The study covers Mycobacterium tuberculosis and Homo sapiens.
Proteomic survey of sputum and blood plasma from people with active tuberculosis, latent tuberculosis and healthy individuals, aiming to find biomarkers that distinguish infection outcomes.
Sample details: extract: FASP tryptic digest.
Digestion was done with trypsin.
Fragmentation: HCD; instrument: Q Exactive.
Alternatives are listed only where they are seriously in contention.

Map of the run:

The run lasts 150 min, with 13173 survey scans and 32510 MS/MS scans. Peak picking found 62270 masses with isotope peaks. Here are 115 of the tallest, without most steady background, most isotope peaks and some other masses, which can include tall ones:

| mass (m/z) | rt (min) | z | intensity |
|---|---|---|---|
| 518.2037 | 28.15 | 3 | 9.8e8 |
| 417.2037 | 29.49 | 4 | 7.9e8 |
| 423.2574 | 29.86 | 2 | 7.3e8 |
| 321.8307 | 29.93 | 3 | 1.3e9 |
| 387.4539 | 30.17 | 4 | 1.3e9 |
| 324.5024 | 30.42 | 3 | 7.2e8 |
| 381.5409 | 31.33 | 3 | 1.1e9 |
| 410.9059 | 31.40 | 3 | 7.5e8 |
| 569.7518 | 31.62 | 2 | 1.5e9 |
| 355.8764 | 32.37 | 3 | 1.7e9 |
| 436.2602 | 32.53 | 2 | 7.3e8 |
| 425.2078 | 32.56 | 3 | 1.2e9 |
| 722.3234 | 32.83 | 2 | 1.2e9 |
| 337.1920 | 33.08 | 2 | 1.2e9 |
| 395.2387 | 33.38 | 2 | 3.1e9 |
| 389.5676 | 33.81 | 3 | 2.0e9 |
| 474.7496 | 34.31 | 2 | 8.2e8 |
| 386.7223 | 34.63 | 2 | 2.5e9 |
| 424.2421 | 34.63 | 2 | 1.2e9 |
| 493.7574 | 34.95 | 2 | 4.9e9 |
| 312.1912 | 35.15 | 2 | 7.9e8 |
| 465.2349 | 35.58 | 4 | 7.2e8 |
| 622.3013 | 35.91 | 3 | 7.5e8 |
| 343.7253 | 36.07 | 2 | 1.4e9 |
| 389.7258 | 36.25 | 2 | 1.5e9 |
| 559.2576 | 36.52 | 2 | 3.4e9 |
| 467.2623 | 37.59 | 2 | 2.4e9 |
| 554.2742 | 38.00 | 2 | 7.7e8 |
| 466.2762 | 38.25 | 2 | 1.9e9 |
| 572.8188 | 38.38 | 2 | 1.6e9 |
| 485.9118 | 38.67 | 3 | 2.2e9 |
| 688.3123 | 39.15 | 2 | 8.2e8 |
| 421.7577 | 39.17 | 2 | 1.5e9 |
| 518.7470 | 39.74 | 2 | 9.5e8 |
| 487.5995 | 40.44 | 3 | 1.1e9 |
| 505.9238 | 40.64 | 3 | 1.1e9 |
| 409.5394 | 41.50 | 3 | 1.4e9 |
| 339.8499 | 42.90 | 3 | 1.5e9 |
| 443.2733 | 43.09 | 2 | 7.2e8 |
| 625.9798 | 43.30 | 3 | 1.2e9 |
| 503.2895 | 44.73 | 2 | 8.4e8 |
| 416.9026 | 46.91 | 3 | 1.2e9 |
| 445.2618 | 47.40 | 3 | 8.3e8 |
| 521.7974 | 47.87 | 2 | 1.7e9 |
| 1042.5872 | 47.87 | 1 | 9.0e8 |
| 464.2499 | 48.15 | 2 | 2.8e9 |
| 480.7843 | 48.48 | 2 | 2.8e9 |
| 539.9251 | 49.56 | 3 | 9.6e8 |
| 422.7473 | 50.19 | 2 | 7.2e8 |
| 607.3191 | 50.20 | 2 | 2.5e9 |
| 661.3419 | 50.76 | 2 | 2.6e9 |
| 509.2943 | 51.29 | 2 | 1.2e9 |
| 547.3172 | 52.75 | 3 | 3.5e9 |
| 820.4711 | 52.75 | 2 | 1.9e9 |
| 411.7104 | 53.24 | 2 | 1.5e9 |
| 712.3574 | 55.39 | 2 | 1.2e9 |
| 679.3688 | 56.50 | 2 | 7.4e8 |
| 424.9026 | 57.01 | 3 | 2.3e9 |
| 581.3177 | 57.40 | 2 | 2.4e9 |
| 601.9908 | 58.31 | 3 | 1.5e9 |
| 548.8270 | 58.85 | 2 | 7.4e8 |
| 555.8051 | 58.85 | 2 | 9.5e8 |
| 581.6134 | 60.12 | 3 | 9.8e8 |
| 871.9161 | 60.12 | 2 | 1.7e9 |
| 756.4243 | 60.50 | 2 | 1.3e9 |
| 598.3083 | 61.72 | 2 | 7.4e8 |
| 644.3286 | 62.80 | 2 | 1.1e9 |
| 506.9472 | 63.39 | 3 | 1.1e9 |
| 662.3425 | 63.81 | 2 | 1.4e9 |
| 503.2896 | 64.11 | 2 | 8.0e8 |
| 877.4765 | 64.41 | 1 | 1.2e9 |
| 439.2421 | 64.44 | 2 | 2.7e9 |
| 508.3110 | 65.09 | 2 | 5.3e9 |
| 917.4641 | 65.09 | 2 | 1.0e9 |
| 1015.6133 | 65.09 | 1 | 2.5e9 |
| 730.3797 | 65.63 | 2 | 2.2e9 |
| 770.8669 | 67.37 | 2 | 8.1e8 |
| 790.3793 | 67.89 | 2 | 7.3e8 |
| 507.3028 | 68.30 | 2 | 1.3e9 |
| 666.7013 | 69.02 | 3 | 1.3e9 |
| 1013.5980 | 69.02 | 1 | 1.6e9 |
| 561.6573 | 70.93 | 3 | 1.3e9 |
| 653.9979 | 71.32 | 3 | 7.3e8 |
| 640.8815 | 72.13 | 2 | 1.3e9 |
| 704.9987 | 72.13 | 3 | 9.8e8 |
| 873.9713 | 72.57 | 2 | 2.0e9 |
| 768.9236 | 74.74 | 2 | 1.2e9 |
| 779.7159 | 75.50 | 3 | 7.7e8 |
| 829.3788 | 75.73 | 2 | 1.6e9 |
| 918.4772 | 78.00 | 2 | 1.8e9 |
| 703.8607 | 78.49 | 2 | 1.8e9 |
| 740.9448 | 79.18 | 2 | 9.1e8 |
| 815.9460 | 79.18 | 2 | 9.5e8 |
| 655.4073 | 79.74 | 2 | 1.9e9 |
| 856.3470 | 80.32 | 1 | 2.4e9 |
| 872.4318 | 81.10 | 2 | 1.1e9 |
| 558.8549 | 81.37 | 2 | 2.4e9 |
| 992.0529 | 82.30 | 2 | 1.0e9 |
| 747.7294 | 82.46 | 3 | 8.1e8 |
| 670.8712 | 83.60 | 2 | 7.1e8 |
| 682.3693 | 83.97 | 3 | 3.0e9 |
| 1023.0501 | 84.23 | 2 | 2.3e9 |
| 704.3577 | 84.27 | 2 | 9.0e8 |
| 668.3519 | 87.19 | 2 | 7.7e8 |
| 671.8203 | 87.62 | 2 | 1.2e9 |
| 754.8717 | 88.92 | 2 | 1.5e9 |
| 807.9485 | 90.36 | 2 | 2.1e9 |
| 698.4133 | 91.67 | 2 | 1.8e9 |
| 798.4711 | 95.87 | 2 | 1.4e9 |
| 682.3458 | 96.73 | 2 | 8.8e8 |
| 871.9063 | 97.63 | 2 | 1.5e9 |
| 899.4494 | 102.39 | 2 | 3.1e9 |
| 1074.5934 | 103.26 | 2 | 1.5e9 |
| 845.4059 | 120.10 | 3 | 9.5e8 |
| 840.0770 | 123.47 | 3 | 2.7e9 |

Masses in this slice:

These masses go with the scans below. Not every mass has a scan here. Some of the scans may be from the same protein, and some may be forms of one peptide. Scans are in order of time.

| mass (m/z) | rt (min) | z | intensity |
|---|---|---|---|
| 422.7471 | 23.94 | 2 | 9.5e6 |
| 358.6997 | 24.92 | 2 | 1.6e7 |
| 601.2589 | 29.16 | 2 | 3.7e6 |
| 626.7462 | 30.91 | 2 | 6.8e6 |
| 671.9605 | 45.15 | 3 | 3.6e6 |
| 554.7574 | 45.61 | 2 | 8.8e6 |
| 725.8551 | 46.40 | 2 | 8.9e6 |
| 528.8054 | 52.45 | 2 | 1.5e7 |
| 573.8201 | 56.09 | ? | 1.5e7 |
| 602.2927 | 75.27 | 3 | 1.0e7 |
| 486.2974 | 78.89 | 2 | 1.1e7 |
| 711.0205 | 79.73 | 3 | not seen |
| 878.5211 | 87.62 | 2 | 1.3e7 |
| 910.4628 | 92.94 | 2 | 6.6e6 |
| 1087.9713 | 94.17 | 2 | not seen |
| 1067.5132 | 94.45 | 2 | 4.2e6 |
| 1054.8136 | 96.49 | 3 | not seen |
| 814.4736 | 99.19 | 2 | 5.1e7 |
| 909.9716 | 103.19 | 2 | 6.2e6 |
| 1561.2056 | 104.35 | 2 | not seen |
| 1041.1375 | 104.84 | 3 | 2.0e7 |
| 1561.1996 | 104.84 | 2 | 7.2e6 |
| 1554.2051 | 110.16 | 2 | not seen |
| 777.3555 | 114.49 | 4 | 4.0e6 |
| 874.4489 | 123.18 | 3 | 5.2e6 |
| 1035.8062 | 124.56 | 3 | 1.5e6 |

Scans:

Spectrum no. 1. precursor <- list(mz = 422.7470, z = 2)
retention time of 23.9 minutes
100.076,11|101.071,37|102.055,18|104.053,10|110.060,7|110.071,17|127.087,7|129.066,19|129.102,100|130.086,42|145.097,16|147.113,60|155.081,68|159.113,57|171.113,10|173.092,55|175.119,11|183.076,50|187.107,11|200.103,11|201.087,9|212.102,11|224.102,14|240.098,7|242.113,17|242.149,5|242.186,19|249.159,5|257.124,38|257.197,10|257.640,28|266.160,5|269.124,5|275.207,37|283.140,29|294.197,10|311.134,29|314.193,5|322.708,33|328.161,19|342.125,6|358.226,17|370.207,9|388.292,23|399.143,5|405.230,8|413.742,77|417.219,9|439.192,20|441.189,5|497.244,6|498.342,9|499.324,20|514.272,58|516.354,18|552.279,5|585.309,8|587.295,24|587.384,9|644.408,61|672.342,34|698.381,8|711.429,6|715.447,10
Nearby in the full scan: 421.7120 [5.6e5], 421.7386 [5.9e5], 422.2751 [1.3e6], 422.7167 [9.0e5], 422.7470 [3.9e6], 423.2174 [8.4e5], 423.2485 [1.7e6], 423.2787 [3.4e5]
Sequence: EAGAQLKK (prob. 99%)
Protein: Uteroglobin (SCGB1A1, P11684)
Identified fragments:
ion	m/z
immonium Q	101.071
a1	102.055
internal AG	129.066
y1-H2O	129.102
y1-NH3	130.086
y1	147.113
a2	173.092
b2-H2O	183.076
internal AQ	200.103
b2	201.087
b3-H2O	240.098
internal QL	242.149
internal LK	242.186
internal GAQ	257.124
y2-H2O	257.197
y2	275.207
y5++	294.197
b4-H2O	311.134
y6-NH3++	314.193
y6++	322.708
internal AGAQ	328.161
y7++	358.226
internal GAQL	370.207
y3	388.292
precursor-H2O++	413.742
b5-H2O	439.192
y4-H2O	498.342
y4-NH3	499.324
y4	516.354
b6-H2O	552.279
y5	587.384
y6	644.408
b7	698.381
y7	715.447

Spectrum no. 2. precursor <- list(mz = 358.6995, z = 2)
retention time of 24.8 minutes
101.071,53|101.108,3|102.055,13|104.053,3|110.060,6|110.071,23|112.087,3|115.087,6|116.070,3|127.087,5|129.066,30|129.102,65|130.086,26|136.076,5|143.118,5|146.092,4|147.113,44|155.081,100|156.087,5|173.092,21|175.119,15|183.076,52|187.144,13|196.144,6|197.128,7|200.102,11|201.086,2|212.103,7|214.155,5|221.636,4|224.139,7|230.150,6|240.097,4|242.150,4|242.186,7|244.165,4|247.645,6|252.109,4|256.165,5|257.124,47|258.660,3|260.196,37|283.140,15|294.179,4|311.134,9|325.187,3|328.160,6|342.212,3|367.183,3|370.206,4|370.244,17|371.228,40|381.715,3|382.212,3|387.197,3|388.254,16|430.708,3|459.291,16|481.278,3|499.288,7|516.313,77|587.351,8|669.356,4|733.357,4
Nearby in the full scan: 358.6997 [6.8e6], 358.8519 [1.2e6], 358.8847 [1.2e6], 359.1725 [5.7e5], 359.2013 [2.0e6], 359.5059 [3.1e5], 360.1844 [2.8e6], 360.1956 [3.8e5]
Against scan 1, the neutral mass is about 128.10 Da lighter. Shared peaks include that scan's b2 and y1. Shifted by that mass, divided by the ion's charge: scan 1's y3 to 260.196 (y2 here), y4 to 388.254 (y3 here), y5 to 459.291 (y4 here), y5++ to 230.150 (y4++ here), y6 to 516.313 (y5 here).
Sequence: EAGAQLK (prob. 99%)
Protein: Uteroglobin (SCGB1A1, P11684)
Identified fragments:
ion	m/z
immonium Q	101.071
immonium K	101.108
a1	102.055
internal AG	129.066
y1-H2O	129.102
y1-NH3	130.086
y1	147.113
a2	173.092
b2-H2O	183.076
internal AQ	200.102
b2	201.086
internal QL-CO	214.155
y4-NH3++	221.636
y4++	230.150
b3-H2O	240.097
internal QL	242.150
y2-H2O	242.186
internal GAQ	257.124
y5++	258.660
y2	260.196
y6++	294.179
b4-H2O	311.134
internal AGAQ	328.160
internal GAQL	370.206
y3-H2O	370.244
y3-NH3	371.228
y3	388.254
y4	459.291
y5-NH3	499.288
y5	516.313
y6	587.351

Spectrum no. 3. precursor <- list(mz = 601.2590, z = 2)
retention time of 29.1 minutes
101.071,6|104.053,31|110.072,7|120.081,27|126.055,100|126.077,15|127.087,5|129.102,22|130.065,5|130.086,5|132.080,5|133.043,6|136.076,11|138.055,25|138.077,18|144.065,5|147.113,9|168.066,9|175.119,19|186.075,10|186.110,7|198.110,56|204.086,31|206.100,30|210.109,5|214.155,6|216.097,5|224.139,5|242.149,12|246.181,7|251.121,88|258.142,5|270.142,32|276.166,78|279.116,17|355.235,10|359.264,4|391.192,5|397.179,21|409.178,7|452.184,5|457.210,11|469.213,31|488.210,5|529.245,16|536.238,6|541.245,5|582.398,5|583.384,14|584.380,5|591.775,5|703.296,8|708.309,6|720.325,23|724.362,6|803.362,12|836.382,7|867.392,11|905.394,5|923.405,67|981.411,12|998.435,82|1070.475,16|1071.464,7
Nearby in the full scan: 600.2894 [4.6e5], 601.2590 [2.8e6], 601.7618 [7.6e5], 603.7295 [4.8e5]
Sequence: MFSQN(hexnac)DTR (prob. 85%); else anything else (prob. 15%)
Protein: Leucine-rich alpha-2-glycoprotein (LRG1, P02750)
Identified fragments:
ion	m/z
immonium Q	101.071
immonium M	104.053
immonium F	120.081
y1	175.119
a2	251.121
y2	276.166
b2	279.116
y3	391.192
y4	708.309
y6-H2O	905.394
y6	923.405
y7	1070.475

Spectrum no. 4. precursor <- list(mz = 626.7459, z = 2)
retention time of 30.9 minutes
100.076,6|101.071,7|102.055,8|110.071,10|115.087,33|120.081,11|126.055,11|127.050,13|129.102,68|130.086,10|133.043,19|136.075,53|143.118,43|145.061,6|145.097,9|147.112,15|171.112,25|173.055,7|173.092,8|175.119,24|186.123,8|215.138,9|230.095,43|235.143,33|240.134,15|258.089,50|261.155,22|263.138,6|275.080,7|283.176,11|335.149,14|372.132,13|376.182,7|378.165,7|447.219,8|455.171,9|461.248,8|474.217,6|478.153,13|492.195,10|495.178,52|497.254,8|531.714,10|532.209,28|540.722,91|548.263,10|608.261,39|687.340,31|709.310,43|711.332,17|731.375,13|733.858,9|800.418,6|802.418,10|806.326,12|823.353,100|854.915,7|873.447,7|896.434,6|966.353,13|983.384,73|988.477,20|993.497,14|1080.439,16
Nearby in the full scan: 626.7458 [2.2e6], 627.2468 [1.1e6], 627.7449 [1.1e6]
Sequence: GDPC(cam)NTIC(cam)C(cam)R (prob. 99%)
Protein: Phospholipase B-like 1 (PLBD1, Q6P4A8)
Identified fragments:
ion	m/z
immonium C(cam)	133.043
a2	145.061
b2	173.055
y1	175.119
internal TI	215.138
internal PC(cam)-CO	230.095
internal PC(cam)	258.089
internal C(cam)N	275.080
y2	335.149
internal PC(cam)N	372.132
y3-NH3	478.153
y7++	492.195
y3	495.178
y8-H2O++	531.714
y8-NH3++	532.209
y8++	540.722
y4	608.261
y5	709.310
y6-NH3	806.326
y6	823.353
y7-NH3	966.353
y7	983.384
y8	1080.439
Likely interfering peptide: AVLEKTDEPGKYTADGGK (3+, m/z 626.99): y1 147.112, b2 171.112, y3 261.155, y4 376.182, y5 447.219, y6 548.263, y7 711.332, y10 993.497

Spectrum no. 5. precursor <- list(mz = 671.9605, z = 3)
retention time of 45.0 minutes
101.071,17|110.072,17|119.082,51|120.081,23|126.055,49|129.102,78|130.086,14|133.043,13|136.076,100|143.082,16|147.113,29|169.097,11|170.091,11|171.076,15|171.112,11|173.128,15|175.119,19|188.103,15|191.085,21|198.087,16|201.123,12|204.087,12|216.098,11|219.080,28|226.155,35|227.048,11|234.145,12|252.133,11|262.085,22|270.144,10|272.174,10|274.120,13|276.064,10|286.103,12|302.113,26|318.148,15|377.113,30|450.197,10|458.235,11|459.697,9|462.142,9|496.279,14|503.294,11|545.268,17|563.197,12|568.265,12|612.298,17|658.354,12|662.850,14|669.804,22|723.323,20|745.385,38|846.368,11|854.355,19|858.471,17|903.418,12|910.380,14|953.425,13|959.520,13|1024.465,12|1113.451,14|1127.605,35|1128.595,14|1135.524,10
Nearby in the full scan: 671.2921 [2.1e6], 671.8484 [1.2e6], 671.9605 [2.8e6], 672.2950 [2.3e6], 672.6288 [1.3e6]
Sequence: TC(cam)DWLPKPN(hexnac)M(ox)SASC(cam)K (prob. 25%); else anything else (prob. 75%)
Protein: Prosaposin (PSAP, P07602), if the peptide is right
Identified fragments:
ion	m/z
y1-H2O	129.102
y1-NH3	130.086
immonium C(cam)	133.043
y1	147.113
b2	262.085
b3	377.113
b4	563.197
y10++	669.804
y8	1113.451

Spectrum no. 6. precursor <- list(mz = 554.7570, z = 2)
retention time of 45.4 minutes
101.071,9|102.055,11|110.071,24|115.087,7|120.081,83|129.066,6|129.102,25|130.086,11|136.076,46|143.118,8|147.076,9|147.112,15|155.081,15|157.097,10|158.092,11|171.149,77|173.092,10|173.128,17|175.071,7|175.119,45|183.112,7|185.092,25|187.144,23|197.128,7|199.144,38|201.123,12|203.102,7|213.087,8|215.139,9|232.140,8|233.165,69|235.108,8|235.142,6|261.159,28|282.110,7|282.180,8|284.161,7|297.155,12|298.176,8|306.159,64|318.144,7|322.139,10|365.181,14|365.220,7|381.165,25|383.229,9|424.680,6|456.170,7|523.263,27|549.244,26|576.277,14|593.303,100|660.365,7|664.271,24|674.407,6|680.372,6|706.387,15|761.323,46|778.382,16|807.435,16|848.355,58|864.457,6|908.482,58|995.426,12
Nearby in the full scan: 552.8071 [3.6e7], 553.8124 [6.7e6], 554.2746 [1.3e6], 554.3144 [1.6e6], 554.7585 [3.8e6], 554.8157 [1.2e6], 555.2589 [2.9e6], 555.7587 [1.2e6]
Sequence: LFSPDQDMR (prob. 99%)
Protein: Uteroglobin (SCGB1A1, P11684)
Identified fragments:
ion	m/z
immonium Q	101.071
immonium F	120.081
y1-NH3	158.092
y1	175.119
a2	233.165
b2	261.159
y2	306.159
y6++	381.165
y7++	424.680
internal PDQD	456.170
y4	549.244
y5	664.271
y6	761.323
y7	848.355
y8	995.426

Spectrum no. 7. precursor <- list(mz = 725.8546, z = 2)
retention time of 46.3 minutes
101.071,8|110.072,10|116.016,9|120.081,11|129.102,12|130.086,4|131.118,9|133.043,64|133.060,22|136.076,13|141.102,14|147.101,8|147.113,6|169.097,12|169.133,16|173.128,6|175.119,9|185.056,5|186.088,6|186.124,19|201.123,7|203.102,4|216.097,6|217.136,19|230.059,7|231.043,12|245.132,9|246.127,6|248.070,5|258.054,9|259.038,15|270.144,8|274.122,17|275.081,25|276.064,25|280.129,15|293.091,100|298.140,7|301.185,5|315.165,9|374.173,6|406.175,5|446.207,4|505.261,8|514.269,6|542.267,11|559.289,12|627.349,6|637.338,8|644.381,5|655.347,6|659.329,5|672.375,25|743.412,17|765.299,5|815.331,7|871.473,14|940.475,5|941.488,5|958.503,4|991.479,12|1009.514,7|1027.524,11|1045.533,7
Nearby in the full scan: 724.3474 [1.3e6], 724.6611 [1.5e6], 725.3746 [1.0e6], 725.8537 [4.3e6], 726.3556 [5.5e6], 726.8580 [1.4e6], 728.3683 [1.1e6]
Sequence: LMEK(cam)IAQSSLC(cam)N (prob. 70%); else LME(cam)KIAQSSLC(cam)N (prob. 5%); else anything else (prob. 25%)
Protein: Uteroglobin (SCGB1A1, P11684), if the peptide is right
Identified fragments for the first candidate:
ion	m/z
immonium Q	101.071
immonium C(cam)	133.043
y1	133.060
internal SL-CO	173.128
internal SL	201.123
internal QS	216.097
a2	217.136
b2	245.132
internal LC(cam)-CO	246.127
internal LC(cam)	274.122
y2-H2O	275.081
y2-NH3	276.064
y2	293.091
internal EK(cam)	315.165
b3	374.173
y3	406.175
internal MEK(cam)	446.207
b9-H2O++	514.269
b4-NH3	542.267
b4	559.289
a5	644.381
b5-NH3	655.347
b5	672.375
b6	743.412
b7	871.473
b8	958.503
b9-H2O	1027.524
b9	1045.533

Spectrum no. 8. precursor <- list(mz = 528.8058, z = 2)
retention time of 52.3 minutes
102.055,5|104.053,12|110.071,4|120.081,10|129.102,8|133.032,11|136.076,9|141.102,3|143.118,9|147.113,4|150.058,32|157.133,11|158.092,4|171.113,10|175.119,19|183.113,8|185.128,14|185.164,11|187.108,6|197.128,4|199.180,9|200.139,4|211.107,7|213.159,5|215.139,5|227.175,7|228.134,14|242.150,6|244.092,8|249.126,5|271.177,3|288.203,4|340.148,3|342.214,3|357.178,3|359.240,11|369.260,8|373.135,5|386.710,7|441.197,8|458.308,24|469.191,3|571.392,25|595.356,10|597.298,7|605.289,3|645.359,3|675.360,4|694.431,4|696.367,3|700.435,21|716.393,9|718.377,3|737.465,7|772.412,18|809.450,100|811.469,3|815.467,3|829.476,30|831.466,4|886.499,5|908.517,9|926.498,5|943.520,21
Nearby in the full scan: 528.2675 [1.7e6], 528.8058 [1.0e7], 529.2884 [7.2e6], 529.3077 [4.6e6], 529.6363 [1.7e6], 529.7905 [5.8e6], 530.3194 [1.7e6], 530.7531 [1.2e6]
Sequence: VQELAEVLR (prob. 95%)
Protein: Polycystin-1-like protein 2 (PKD1L2, Q7Z442)
Identified fragments:
ion	m/z
immonium E	102.055
y1-NH3	158.092
y1	175.119
a2	200.139
b2-NH3	211.107
b2	228.134
y2-NH3	271.177
y2	288.203
b3-NH3	340.148
b3	357.178
y3-H2O	369.260
y6	700.435
y7-H2O	811.469
y7	829.476

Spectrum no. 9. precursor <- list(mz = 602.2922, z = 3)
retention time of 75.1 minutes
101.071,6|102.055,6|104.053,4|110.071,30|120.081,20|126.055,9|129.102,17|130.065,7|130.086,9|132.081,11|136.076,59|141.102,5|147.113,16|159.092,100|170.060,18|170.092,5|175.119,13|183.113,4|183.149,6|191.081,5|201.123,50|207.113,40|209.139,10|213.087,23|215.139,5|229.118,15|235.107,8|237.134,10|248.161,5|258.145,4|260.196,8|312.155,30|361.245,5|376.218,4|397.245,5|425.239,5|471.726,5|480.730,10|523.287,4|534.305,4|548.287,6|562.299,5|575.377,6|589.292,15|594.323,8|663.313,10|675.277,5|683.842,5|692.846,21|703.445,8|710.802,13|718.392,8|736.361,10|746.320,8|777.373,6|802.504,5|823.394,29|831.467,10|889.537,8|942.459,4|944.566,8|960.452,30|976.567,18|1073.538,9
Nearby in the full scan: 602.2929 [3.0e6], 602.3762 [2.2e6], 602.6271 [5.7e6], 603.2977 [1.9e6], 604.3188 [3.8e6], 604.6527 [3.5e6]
Sequence: AYWPDVIHSFPN(hexnac)R (prob. 85%); else anything else (prob. 15%)
Protein: Ribonuclease T2 (RNASET2, O00584)
Identified fragments:
ion	m/z
immonium H	110.071
immonium F	120.081
immonium Y	136.076
immonium W	159.092
y1	175.119
a2	207.113
internal PD	213.087
b2	235.107
internal PDV	312.155
internal PDVI	425.239
y6-H2O++	471.726
y6++	480.730
internal PDVIH	562.299
y3	589.292
y10-H2O++	683.842
y10++	692.846
y4	736.361
y11-NH3++	777.373
y5	823.394
y6	960.452
y7	1073.538

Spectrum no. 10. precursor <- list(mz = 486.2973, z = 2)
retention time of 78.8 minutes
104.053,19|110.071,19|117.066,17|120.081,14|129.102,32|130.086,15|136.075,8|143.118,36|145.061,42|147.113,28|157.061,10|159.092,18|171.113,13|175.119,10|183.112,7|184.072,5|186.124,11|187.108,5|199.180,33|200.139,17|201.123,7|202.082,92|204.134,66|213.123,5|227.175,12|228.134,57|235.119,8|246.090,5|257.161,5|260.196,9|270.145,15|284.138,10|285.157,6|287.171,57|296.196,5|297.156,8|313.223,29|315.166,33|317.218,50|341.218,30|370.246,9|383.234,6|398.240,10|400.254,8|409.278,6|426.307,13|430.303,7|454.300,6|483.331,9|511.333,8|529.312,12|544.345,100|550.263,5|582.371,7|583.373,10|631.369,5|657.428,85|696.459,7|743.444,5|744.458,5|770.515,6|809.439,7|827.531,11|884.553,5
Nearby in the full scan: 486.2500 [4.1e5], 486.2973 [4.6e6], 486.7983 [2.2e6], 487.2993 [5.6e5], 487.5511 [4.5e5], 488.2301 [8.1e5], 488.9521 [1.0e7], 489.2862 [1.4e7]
Sequence: GSGLLLGNLK (prob. 98%)
Protein: Protein-glutamine gamma-glutamyltransferase E (TGM3, Q08188)
Identified fragments:
ion	m/z
a2	117.066
y1-H2O	129.102
y1-NH3	130.086
b2	145.061
y1	147.113
b3-H2O	184.072
b3	202.082
y2	260.196
internal LGN	285.157
a4	287.171
b4-H2O	297.156
b4	315.166
internal LLGN	398.240
y5	544.345
y6	657.428
y7	770.515
y8	827.531

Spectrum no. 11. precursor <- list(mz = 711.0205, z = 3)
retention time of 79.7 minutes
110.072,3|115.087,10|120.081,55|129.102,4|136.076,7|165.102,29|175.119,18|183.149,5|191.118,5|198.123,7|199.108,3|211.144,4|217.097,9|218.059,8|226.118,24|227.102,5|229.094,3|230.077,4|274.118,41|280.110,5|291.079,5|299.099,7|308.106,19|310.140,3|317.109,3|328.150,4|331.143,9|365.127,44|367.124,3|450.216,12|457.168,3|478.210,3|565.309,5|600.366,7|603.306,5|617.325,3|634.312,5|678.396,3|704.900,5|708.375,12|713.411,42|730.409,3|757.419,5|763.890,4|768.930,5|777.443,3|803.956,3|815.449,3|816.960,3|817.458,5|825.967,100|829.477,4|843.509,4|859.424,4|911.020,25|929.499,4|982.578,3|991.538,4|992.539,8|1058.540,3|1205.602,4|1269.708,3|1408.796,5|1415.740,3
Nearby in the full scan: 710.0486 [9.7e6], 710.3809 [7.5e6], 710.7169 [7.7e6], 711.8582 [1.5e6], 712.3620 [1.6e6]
Sequence: SGTNNLEPLFENHINYLR (prob. 90%)
Protein: Keratin, type II cytoskeletal 3 (KRT3, P12035) (or a close relative), a common contaminant
Identified fragments:
ion	m/z
immonium H	110.072
immonium F	120.081
immonium Y	136.076
y1	175.119
b5-NH3	457.168
y4	565.309
y9++	603.306
y5	678.396
y11++	708.375
y12-H2O++	763.890
y6	815.449
y7	929.499
y8	1058.540
y9	1205.602
y11	1415.740

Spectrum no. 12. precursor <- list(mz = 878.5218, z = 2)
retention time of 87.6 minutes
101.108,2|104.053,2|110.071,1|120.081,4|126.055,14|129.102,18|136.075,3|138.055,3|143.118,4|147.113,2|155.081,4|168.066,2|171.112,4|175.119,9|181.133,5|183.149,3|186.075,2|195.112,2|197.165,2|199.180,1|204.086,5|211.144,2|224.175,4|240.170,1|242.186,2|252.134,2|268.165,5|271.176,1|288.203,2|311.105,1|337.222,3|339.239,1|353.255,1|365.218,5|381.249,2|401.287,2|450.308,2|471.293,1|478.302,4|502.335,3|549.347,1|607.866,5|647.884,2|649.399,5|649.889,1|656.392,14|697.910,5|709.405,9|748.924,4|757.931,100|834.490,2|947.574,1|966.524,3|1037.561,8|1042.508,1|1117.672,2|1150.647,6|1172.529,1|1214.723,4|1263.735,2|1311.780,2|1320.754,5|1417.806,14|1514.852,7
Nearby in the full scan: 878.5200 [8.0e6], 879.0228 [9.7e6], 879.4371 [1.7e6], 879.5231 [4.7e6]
Sequence: KLPPGLLAN(hexnac)FTLLR (prob. 90%)
Protein: Leucine-rich alpha-2-glycoprotein (LRG1, P02750)
Identified fragments:
ion	m/z
a1	101.108
immonium F	120.081
internal GL-CO	143.118
internal PG	155.081
internal GL	171.112
y1	175.119
internal LP-CO	183.149
internal PP	195.112
internal LP	211.144
b2-H2O	224.175
b2	242.186
internal PPG	252.134
internal PGL	268.165
y2-NH3	271.176
y2	288.203
b3	339.239
internal LPPG	365.218
internal PGLL	381.249
y3	401.287
internal PPGLL	478.302
y4	502.335
y5	649.399
y11++	709.405
y12-H2O++	748.924
y12++	757.931
y6	966.524
y7	1037.561
y8	1150.647
y9	1263.735
y10	1320.754
y11	1417.806
y12	1514.852

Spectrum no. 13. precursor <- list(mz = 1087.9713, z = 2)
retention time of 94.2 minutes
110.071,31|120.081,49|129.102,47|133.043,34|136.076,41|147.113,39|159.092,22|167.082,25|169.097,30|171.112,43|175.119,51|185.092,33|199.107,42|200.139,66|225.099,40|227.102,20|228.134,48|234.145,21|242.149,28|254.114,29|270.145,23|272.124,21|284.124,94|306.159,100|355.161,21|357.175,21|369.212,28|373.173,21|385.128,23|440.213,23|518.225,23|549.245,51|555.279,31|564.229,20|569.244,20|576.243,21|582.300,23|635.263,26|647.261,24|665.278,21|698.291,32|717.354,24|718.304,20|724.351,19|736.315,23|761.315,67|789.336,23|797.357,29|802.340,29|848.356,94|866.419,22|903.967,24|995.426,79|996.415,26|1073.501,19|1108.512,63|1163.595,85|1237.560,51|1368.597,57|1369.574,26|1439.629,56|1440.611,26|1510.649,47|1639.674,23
Against scan 6, this peptide measures about 1066.43 Da heavier. Recurring here: scan 6's y1, y2, y4, y6, y7 and y8.
Sequence: TPSSYEAAMELFSPDQDMR (prob. 99%)
Protein: Uteroglobin (SCGB1A1, P11684)
Identified fragments:
ion	m/z
immonium F	120.081
immonium Y	136.076
internal PS-H2O	167.082
a2	171.112
y1	175.119
internal PS	185.092
b2	199.107
internal PSS-H2O	254.114
internal PSS	272.124
y2	306.159
b4-H2O	355.161
b4	373.173
b5-H2O	518.225
y4	549.245
internal PSSYE	564.229
internal PSSYEA	635.263
b6-H2O	647.261
b6	665.278
b7-H2O	718.304
b7	736.315
y6	761.315
b8-H2O	789.336
y7	848.356
y8	995.426
y9	1108.512
y10	1237.560
y11	1368.597
y12	1439.629
y13	1510.649

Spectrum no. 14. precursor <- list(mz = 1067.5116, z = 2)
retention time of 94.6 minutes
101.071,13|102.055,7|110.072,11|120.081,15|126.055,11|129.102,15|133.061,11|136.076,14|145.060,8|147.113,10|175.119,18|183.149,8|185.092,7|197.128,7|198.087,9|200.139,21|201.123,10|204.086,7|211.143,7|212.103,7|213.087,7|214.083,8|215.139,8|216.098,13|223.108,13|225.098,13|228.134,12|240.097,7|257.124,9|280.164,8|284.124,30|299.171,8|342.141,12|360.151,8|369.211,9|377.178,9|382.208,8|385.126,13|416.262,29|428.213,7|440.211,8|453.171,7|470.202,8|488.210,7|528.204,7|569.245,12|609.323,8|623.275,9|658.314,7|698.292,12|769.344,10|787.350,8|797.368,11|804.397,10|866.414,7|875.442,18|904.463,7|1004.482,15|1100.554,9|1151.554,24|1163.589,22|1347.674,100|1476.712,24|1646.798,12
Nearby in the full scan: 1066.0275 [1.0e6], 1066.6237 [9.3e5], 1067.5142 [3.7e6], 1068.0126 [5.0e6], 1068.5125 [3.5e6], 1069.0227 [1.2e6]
Sequence: SGSQQGLEPVFEAC(cam)LDQLR (prob. 99%)
Protein: Keratin, type II cytoskeletal 78 (KRT78, Q8N1N4) (or a close relative), a common contaminant
Identified fragments:
ion	m/z
immonium Q	101.071
immonium E	102.055
immonium F	120.081
b2	145.060
y1	175.119
internal PV	197.128
internal SQ-H2O	198.087
b3-H2O	214.083
internal SQ	216.098
internal QQ	257.124
internal QGL	299.171
b4-H2O	342.141
b4	360.151
y3	416.262
internal QGLE	428.213
b5-H2O	470.202
b5	488.210
b6-NH3	528.204
b7	658.314
b8-H2O	769.344
b8	787.350
y6	804.397
y7	875.442
y8	1004.482
y9	1151.554
y11	1347.674
y12	1476.712

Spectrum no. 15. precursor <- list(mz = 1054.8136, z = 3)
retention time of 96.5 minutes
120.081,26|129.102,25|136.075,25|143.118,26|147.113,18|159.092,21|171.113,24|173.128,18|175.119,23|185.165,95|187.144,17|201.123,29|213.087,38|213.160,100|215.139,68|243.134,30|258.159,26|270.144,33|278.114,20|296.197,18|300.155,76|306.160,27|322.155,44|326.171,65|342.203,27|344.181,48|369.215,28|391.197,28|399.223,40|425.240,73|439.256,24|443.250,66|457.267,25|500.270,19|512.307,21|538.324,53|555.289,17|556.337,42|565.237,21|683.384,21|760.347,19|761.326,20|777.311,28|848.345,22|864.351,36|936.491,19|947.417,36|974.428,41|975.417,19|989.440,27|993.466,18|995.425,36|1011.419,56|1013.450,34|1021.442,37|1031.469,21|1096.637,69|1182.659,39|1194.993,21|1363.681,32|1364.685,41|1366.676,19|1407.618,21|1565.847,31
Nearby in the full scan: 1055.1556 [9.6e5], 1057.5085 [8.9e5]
Sequence: unidentified

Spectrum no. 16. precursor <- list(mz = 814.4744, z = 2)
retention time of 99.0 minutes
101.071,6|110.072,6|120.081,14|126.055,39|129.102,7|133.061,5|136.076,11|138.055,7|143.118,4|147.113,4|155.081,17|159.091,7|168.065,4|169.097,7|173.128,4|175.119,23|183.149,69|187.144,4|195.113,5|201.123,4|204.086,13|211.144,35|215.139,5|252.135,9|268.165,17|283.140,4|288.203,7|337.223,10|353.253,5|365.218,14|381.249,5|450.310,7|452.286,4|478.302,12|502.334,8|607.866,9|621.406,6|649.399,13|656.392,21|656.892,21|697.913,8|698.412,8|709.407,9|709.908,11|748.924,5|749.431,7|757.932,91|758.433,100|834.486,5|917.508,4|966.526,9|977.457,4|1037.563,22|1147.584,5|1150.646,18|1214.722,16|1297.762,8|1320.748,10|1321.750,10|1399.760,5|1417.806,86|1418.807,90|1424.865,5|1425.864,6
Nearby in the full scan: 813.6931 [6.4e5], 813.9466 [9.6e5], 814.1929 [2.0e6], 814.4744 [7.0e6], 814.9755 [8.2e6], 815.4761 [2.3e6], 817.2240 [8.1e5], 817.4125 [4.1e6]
Against scan 12, the neutral mass is about 128.09 Da lighter. Shared peaks include that scan's y5, y6, y7, y8, y10, y11, y11++ and y12++. Shifted by that mass: that scan's b3 to 211.144 (b2 here).
Sequence: LPPGLLAN(hexnac)FTLLR (prob. 90%)
Protein: Leucine-rich alpha-2-glycoprotein (LRG1, P02750)
Identified fragments:
ion	m/z
immonium F	120.081
internal PG	155.081
y1	175.119
a2	183.149
internal TL-CO	187.144
internal PP	195.113
b2	211.144
internal TL	215.139
internal PPG	252.135
internal PGL	268.165
y2	288.203
a4	337.223
b4	365.218
internal PGLL	381.249
a5	450.310
internal PGLLA	452.286
b5	478.302
y4	502.334
y5	649.399
y11++	709.407
y11++ isotope	709.908
y12-H2O++	748.924
y12-H2O++ isotope	749.431
y12++	757.932
y12++ isotope	758.433
y6	966.526
y7	1037.563
y8	1150.646
y10	1320.748
y10 isotope	1321.750
y11	1417.806
y11 isotope	1418.807

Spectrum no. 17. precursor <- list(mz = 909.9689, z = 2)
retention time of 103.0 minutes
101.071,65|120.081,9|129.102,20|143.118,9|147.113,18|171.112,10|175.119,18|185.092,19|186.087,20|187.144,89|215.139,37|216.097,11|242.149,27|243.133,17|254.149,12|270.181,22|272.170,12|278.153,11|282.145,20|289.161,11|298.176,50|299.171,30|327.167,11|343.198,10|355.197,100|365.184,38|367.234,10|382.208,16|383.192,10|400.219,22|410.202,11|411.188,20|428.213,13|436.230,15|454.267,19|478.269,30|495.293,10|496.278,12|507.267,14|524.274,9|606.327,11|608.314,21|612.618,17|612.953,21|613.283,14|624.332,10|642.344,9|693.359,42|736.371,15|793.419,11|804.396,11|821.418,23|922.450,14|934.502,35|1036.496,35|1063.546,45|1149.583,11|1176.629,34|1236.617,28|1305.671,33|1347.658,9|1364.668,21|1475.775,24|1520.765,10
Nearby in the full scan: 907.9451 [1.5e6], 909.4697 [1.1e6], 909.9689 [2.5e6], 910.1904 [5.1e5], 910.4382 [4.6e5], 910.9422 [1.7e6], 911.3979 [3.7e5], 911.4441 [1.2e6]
Sequence: (carb)-AALGVQSINWQTAFNR (prob. 80%); else anything else (prob. 20%)
Protein: Protein-glutamine gamma-glutamyltransferase E (TGM3, Q08188), if the peptide is right
Identified fragments:
ion	m/z
immonium Q	101.071
immonium F	120.081
y1	175.119
b2	186.087
y2	289.161
b3	299.171
y3	436.230
y4	507.267
y5	608.314
y6	736.371
y7	922.450
y8	1036.496
y9	1149.583
y10	1236.617
y11	1364.668
y13	1520.765

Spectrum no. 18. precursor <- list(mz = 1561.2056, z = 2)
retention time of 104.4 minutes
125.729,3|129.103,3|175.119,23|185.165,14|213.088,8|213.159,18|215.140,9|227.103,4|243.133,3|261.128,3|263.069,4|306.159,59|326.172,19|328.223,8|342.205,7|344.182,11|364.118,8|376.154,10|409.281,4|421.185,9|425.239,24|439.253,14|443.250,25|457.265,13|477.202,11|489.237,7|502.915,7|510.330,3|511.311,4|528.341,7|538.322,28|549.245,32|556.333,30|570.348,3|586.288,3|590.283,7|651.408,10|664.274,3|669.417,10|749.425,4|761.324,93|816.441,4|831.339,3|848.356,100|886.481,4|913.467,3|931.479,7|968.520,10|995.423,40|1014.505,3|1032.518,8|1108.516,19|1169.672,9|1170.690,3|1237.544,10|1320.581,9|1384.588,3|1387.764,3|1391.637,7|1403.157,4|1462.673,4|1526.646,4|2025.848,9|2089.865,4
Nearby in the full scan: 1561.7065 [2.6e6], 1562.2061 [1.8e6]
Relative to scan 13, the neutral mass is about 946.47 Da heavier. Shared peaks include that scan's y1, y2, y4, y6, y7, y8, y9 and y10.
Sequence: VIETLLM(ox)DTPSSYEAAM(ox)ELFSPDQDMR (prob. 99%)
Protein: Uteroglobin (SCGB1A1, P11684)
Identified fragments:
ion	m/z
y1	175.119
a2	185.165
internal PD	213.088
b2	213.159
internal TL	215.140
internal IE	243.133
internal LM(ox)	261.128
internal M(ox)D	263.069
y2	306.159
internal IET-H2O	326.172
internal TLL	328.223
b3	342.205
internal IET	344.182
internal M(ox)DT	364.118
internal LM(ox)D	376.154
y3	421.185
b4-H2O	425.239
b4	443.250
internal IETL	457.265
internal LM(ox)DT	477.202
internal LLM(ox)D	489.237
a5	528.341
b5-H2O	538.322
y4	549.245
b5	556.333
b6-H2O	651.408
y5	664.274
b6	669.417
y6	761.324
y7	848.356
b8-H2O	913.467
b8	931.479
y8	995.423
b9	1032.518
y9	1108.516
y10	1237.544
y11-CH4SO	1320.581
y11	1384.588
y13	1526.646
y18	2089.865

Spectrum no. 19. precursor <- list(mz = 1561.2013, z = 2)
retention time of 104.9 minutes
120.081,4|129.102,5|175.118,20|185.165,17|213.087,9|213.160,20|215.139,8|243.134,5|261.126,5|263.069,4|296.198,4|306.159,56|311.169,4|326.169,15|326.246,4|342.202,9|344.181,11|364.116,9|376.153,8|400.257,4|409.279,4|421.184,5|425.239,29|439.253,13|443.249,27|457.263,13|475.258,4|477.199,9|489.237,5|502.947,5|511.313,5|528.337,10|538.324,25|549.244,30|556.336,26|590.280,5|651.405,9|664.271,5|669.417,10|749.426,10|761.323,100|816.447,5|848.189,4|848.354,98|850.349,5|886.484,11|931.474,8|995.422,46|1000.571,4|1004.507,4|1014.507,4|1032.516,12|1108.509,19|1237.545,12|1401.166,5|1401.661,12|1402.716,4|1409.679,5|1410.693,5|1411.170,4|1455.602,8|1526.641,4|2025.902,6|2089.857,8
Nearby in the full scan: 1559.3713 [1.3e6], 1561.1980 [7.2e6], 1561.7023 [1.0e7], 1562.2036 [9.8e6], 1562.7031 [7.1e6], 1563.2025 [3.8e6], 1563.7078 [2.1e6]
Same precursor as scan 18. Recurring here: that scan's y5, y6, y7, y8, y9, y10, y13 and y18.
Sequence: VIETLLM(ox)DTPSSYEAAM(ox)ELFSPDQDMR (prob. 99%)
Protein: Uteroglobin (SCGB1A1, P11684)
Identified fragments:
ion	m/z
immonium F	120.081
y1	175.118
a2	185.165
internal PD	213.087
b2	213.160
internal TL	215.139
internal IE	243.134
internal LM(ox)	261.126
internal M(ox)D	263.069
y2	306.159
internal IET-H2O	326.169
b3	342.202
internal IET	344.181
internal M(ox)DT	364.116
internal LM(ox)D	376.153
y3	421.184
b4-H2O	425.239
b4	443.249
internal IETL	457.263
internal TLLM(ox)	475.258
internal LM(ox)DT	477.199
internal LLM(ox)D	489.237
a5	528.337
b5-H2O	538.324
y4	549.244
b5	556.336
b6-H2O	651.405
y5	664.271
b6	669.417
y6	761.323
b7	816.447
y7	848.354
b8	931.474
y8	995.422
b9-H2O	1014.507
b9	1032.516
y9	1108.509
y10	1237.545
y12	1455.602
y13	1526.641
y18	2089.857

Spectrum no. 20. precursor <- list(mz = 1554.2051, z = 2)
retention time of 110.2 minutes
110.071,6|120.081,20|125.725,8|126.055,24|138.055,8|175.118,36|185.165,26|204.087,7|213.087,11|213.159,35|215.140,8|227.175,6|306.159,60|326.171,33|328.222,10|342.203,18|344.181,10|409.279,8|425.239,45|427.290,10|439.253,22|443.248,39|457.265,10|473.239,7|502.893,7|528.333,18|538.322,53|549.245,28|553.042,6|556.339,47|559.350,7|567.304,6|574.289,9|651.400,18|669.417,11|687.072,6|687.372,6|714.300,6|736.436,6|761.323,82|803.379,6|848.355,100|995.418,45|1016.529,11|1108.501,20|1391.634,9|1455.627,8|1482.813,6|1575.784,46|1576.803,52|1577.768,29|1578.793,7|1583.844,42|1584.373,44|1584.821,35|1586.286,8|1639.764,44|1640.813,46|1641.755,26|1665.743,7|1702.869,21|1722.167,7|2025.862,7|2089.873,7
Sequence: VIETLLMDTPSSYEAAM(ox)ELFSPDQDMR picked at isotope +2 (prob. 98%)
Protein: Uteroglobin (SCGB1A1, P11684)
Identified fragments:
ion	m/z
immonium F	120.081
y1	175.118
a2	185.165
internal PD	213.087
b2	213.159
internal TL	215.140
internal LL	227.175
y2	306.159
internal IET-H2O	326.171
internal TLL	328.222
b3	342.203
internal IET	344.181
b4-H2O	425.239
b4	443.248
internal IETL	457.265
internal LLMD	473.239
b5-H2O	538.322
y4	549.245
b5	556.339
b6-H2O	651.400
b6	669.417
y6	761.323
y7	848.355
y8	995.418
b9	1016.529
y9	1108.501
y12	1455.627
y18	2089.873

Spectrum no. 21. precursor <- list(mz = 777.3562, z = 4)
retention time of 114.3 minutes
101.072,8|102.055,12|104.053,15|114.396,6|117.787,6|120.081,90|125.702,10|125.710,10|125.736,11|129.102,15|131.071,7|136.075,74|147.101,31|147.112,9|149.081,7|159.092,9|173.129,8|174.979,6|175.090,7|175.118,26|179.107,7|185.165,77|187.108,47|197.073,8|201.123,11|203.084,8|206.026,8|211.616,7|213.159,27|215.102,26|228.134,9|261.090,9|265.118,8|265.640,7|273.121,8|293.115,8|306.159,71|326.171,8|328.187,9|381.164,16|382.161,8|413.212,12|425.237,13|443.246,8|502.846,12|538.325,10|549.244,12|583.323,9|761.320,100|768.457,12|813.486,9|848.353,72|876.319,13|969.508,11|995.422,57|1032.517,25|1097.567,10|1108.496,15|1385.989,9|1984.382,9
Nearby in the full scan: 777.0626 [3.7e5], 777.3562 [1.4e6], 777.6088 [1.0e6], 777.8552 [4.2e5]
Sequence: VIETLLM(ox)DTPSSYEAAMELFSPDQDMR picked at isotope +1 (prob. 80%); else VIETLLMDTPSSYEAAM(ox)ELFSPDQDMR picked at isotope +1 (prob. 10%)
Protein: Uteroglobin (SCGB1A1, P11684)
Identified fragments for the first candidate:
ion	m/z
immonium Q	101.072
immonium E	102.055
immonium M	104.053
immonium F	120.081
immonium Y	136.075
internal AM-CO	175.090
y1	175.118
a2	185.165
internal AM	203.084
b2	213.159
internal ME	261.090
internal YE-CO	265.118
internal YE	293.115
y2	306.159
y6++	381.164
b4-H2O	425.237
b4	443.246
b5-H2O	538.325
y4	549.244
y6	761.320
y7	848.353
y8	995.422
b9	1032.517
y9	1108.496

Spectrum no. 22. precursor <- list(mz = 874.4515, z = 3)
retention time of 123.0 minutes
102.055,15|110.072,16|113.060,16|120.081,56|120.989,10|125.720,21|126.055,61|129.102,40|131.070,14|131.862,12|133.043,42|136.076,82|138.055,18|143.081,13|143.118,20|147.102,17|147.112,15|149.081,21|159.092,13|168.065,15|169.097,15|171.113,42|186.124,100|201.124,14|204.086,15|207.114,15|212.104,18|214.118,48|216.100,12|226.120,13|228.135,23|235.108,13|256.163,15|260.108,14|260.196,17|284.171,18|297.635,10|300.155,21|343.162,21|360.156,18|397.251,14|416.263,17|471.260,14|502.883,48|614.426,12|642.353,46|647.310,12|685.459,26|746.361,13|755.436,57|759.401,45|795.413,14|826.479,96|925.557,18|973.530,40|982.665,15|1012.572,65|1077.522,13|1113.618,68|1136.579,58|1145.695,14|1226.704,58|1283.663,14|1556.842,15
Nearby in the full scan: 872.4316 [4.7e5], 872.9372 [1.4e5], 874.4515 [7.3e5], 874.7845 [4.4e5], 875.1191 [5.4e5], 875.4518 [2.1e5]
Sequence: AAINTYC(cam)SLAAC(cam)VLTSVAISSALHK (prob. 99%)
Protein: Ammonium transporter Rh type C (RHCG, Q9UBD6)
Identified fragments:
ion	m/z
immonium H	110.072
y1-H2O	129.102
immonium C(cam)	133.043
immonium Y	136.076
b2	143.081
y1	147.112
b3	256.163
y2	284.171
y3	397.251
b5	471.260
y6	642.353
y7	755.436
y8	826.479
y9	925.557
y10	1012.572
y11	1113.618
y12	1226.704
y15	1556.842

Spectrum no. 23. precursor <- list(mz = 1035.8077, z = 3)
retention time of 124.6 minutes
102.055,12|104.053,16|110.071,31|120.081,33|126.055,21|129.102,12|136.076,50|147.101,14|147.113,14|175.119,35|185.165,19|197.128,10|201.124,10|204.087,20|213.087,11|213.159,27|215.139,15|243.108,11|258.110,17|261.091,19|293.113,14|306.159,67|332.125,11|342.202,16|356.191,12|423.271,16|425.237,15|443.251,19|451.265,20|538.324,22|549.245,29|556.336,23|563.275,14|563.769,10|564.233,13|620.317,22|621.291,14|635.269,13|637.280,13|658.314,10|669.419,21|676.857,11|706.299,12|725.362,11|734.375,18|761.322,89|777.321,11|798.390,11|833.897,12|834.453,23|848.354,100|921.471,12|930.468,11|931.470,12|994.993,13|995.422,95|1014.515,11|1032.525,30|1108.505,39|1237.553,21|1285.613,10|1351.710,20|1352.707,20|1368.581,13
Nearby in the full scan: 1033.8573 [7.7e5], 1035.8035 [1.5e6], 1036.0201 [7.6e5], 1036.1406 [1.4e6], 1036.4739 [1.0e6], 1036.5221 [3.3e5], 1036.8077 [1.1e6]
Relative to scan 19, the neutral mass is about 15.99 Da lighter. Recurring here: scan 19's y1, y2, y4, y6, y7, y8, y9 and y10.
Sequence: VIETLLM(ox)DTPSSYEAAMELFSPDQDMR (prob. 99%)
Protein: Uteroglobin (SCGB1A1, P11684)
Identified fragments:
ion	m/z
immonium E	102.055
immonium M	104.053
immonium F	120.081
immonium Y	136.076
y1	175.119
a2	185.165
internal TL-H2O	197.128
internal PD	213.087
b2	213.159
internal TL	215.139
internal ME	261.091
internal YE	293.113
y2	306.159
internal AME	332.125
b3	342.202
b4-H2O	425.237
b4	443.251
b5-H2O	538.324
y4	549.245
b5	556.336
internal PSSYE	564.233
internal PSSYEA	635.269
b6	669.419
y6	761.322
y7	848.354
b8	931.470
y8	995.422
b9-H2O	1014.515
b9	1032.525
y9	1108.505
y10	1237.553
y11	1368.581

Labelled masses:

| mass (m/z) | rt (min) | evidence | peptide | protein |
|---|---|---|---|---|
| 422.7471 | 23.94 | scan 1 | EAGAQLKK | SCGB1A1 |
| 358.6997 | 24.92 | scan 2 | EAGAQLK | SCGB1A1 |
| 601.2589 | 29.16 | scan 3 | MFSQN(hexnac)DTR | LRG1 |
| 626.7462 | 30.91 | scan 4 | GDPC(cam)NTIC(cam)C(cam)R | PLBD1 |
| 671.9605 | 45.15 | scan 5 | TC(cam)DWLPKPN(hexnac)M(ox)SASC(cam)K (only a guess) | PSAP, if the peptide is right |
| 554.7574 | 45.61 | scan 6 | LFSPDQDMR | SCGB1A1 |
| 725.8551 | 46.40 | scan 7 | LMEK(cam)IAQSSLC(cam)N (uncertain) | SCGB1A1, if the peptide is right |
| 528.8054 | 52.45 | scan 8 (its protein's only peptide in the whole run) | VQELAEVLR | PKD1L2 (rests on one peptide) |
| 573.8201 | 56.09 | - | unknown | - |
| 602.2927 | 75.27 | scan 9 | AYWPDVIHSFPN(hexnac)R | RNASET2 |
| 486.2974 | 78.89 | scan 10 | GSGLLLGNLK | TGM3 |
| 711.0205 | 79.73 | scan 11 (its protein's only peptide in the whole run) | SGTNNLEPLFENHINYLR | KRT3 (or a close relative), a contaminant (rests on one peptide) |
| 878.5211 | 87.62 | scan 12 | KLPPGLLAN(hexnac)FTLLR | LRG1 |
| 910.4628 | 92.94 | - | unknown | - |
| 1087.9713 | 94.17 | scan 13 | TPSSYEAAMELFSPDQDMR | SCGB1A1 |
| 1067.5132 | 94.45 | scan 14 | SGSQQGLEPVFEAC(cam)LDQLR | KRT78 (or a close relative), a contaminant |
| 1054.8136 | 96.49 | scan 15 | unknown | - |
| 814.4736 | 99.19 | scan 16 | LPPGLLAN(hexnac)FTLLR | LRG1 |
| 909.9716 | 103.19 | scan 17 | (carb)-AALGVQSINWQTAFNR (uncertain) | TGM3, if the peptide is right |
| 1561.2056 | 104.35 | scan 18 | VIETLLM(ox)DTPSSYEAAM(ox)ELFSPDQDMR | SCGB1A1 |
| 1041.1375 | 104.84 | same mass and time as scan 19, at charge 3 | VIETLLM(ox)DTPSSYEAAM(ox)ELFSPDQDMR | SCGB1A1 |
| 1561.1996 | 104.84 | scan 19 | VIETLLM(ox)DTPSSYEAAM(ox)ELFSPDQDMR | SCGB1A1 |
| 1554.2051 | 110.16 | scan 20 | VIETLLMDTPSSYEAAM(ox)ELFSPDQDMR picked at isotope +2 | SCGB1A1 |
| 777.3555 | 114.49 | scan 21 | VIETLLM(ox)DTPSSYEAAMELFSPDQDMR picked at isotope +1 (site uncertain) | SCGB1A1 |
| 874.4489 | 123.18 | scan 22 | AAINTYC(cam)SLAAC(cam)VLTSVAISSALHK | RHCG |
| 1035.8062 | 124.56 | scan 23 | VIETLLM(ox)DTPSSYEAAMELFSPDQDMR | SCGB1A1 |

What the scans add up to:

- Scans 1, 2, 6, 13, 18, 19, 20, 21 and 23: 5 peptides of Uteroglobin (SCGB1A1, P11684). These scans cover residues 30-64 of its 91 residues. Scan 7 may belong here too.
- Scans 3, 12 and 16: 3 peptides of Leucine-rich alpha-2-glycoprotein (LRG1, P02750). These scans cover residues 178-191 and 321-328 of its 347 residues.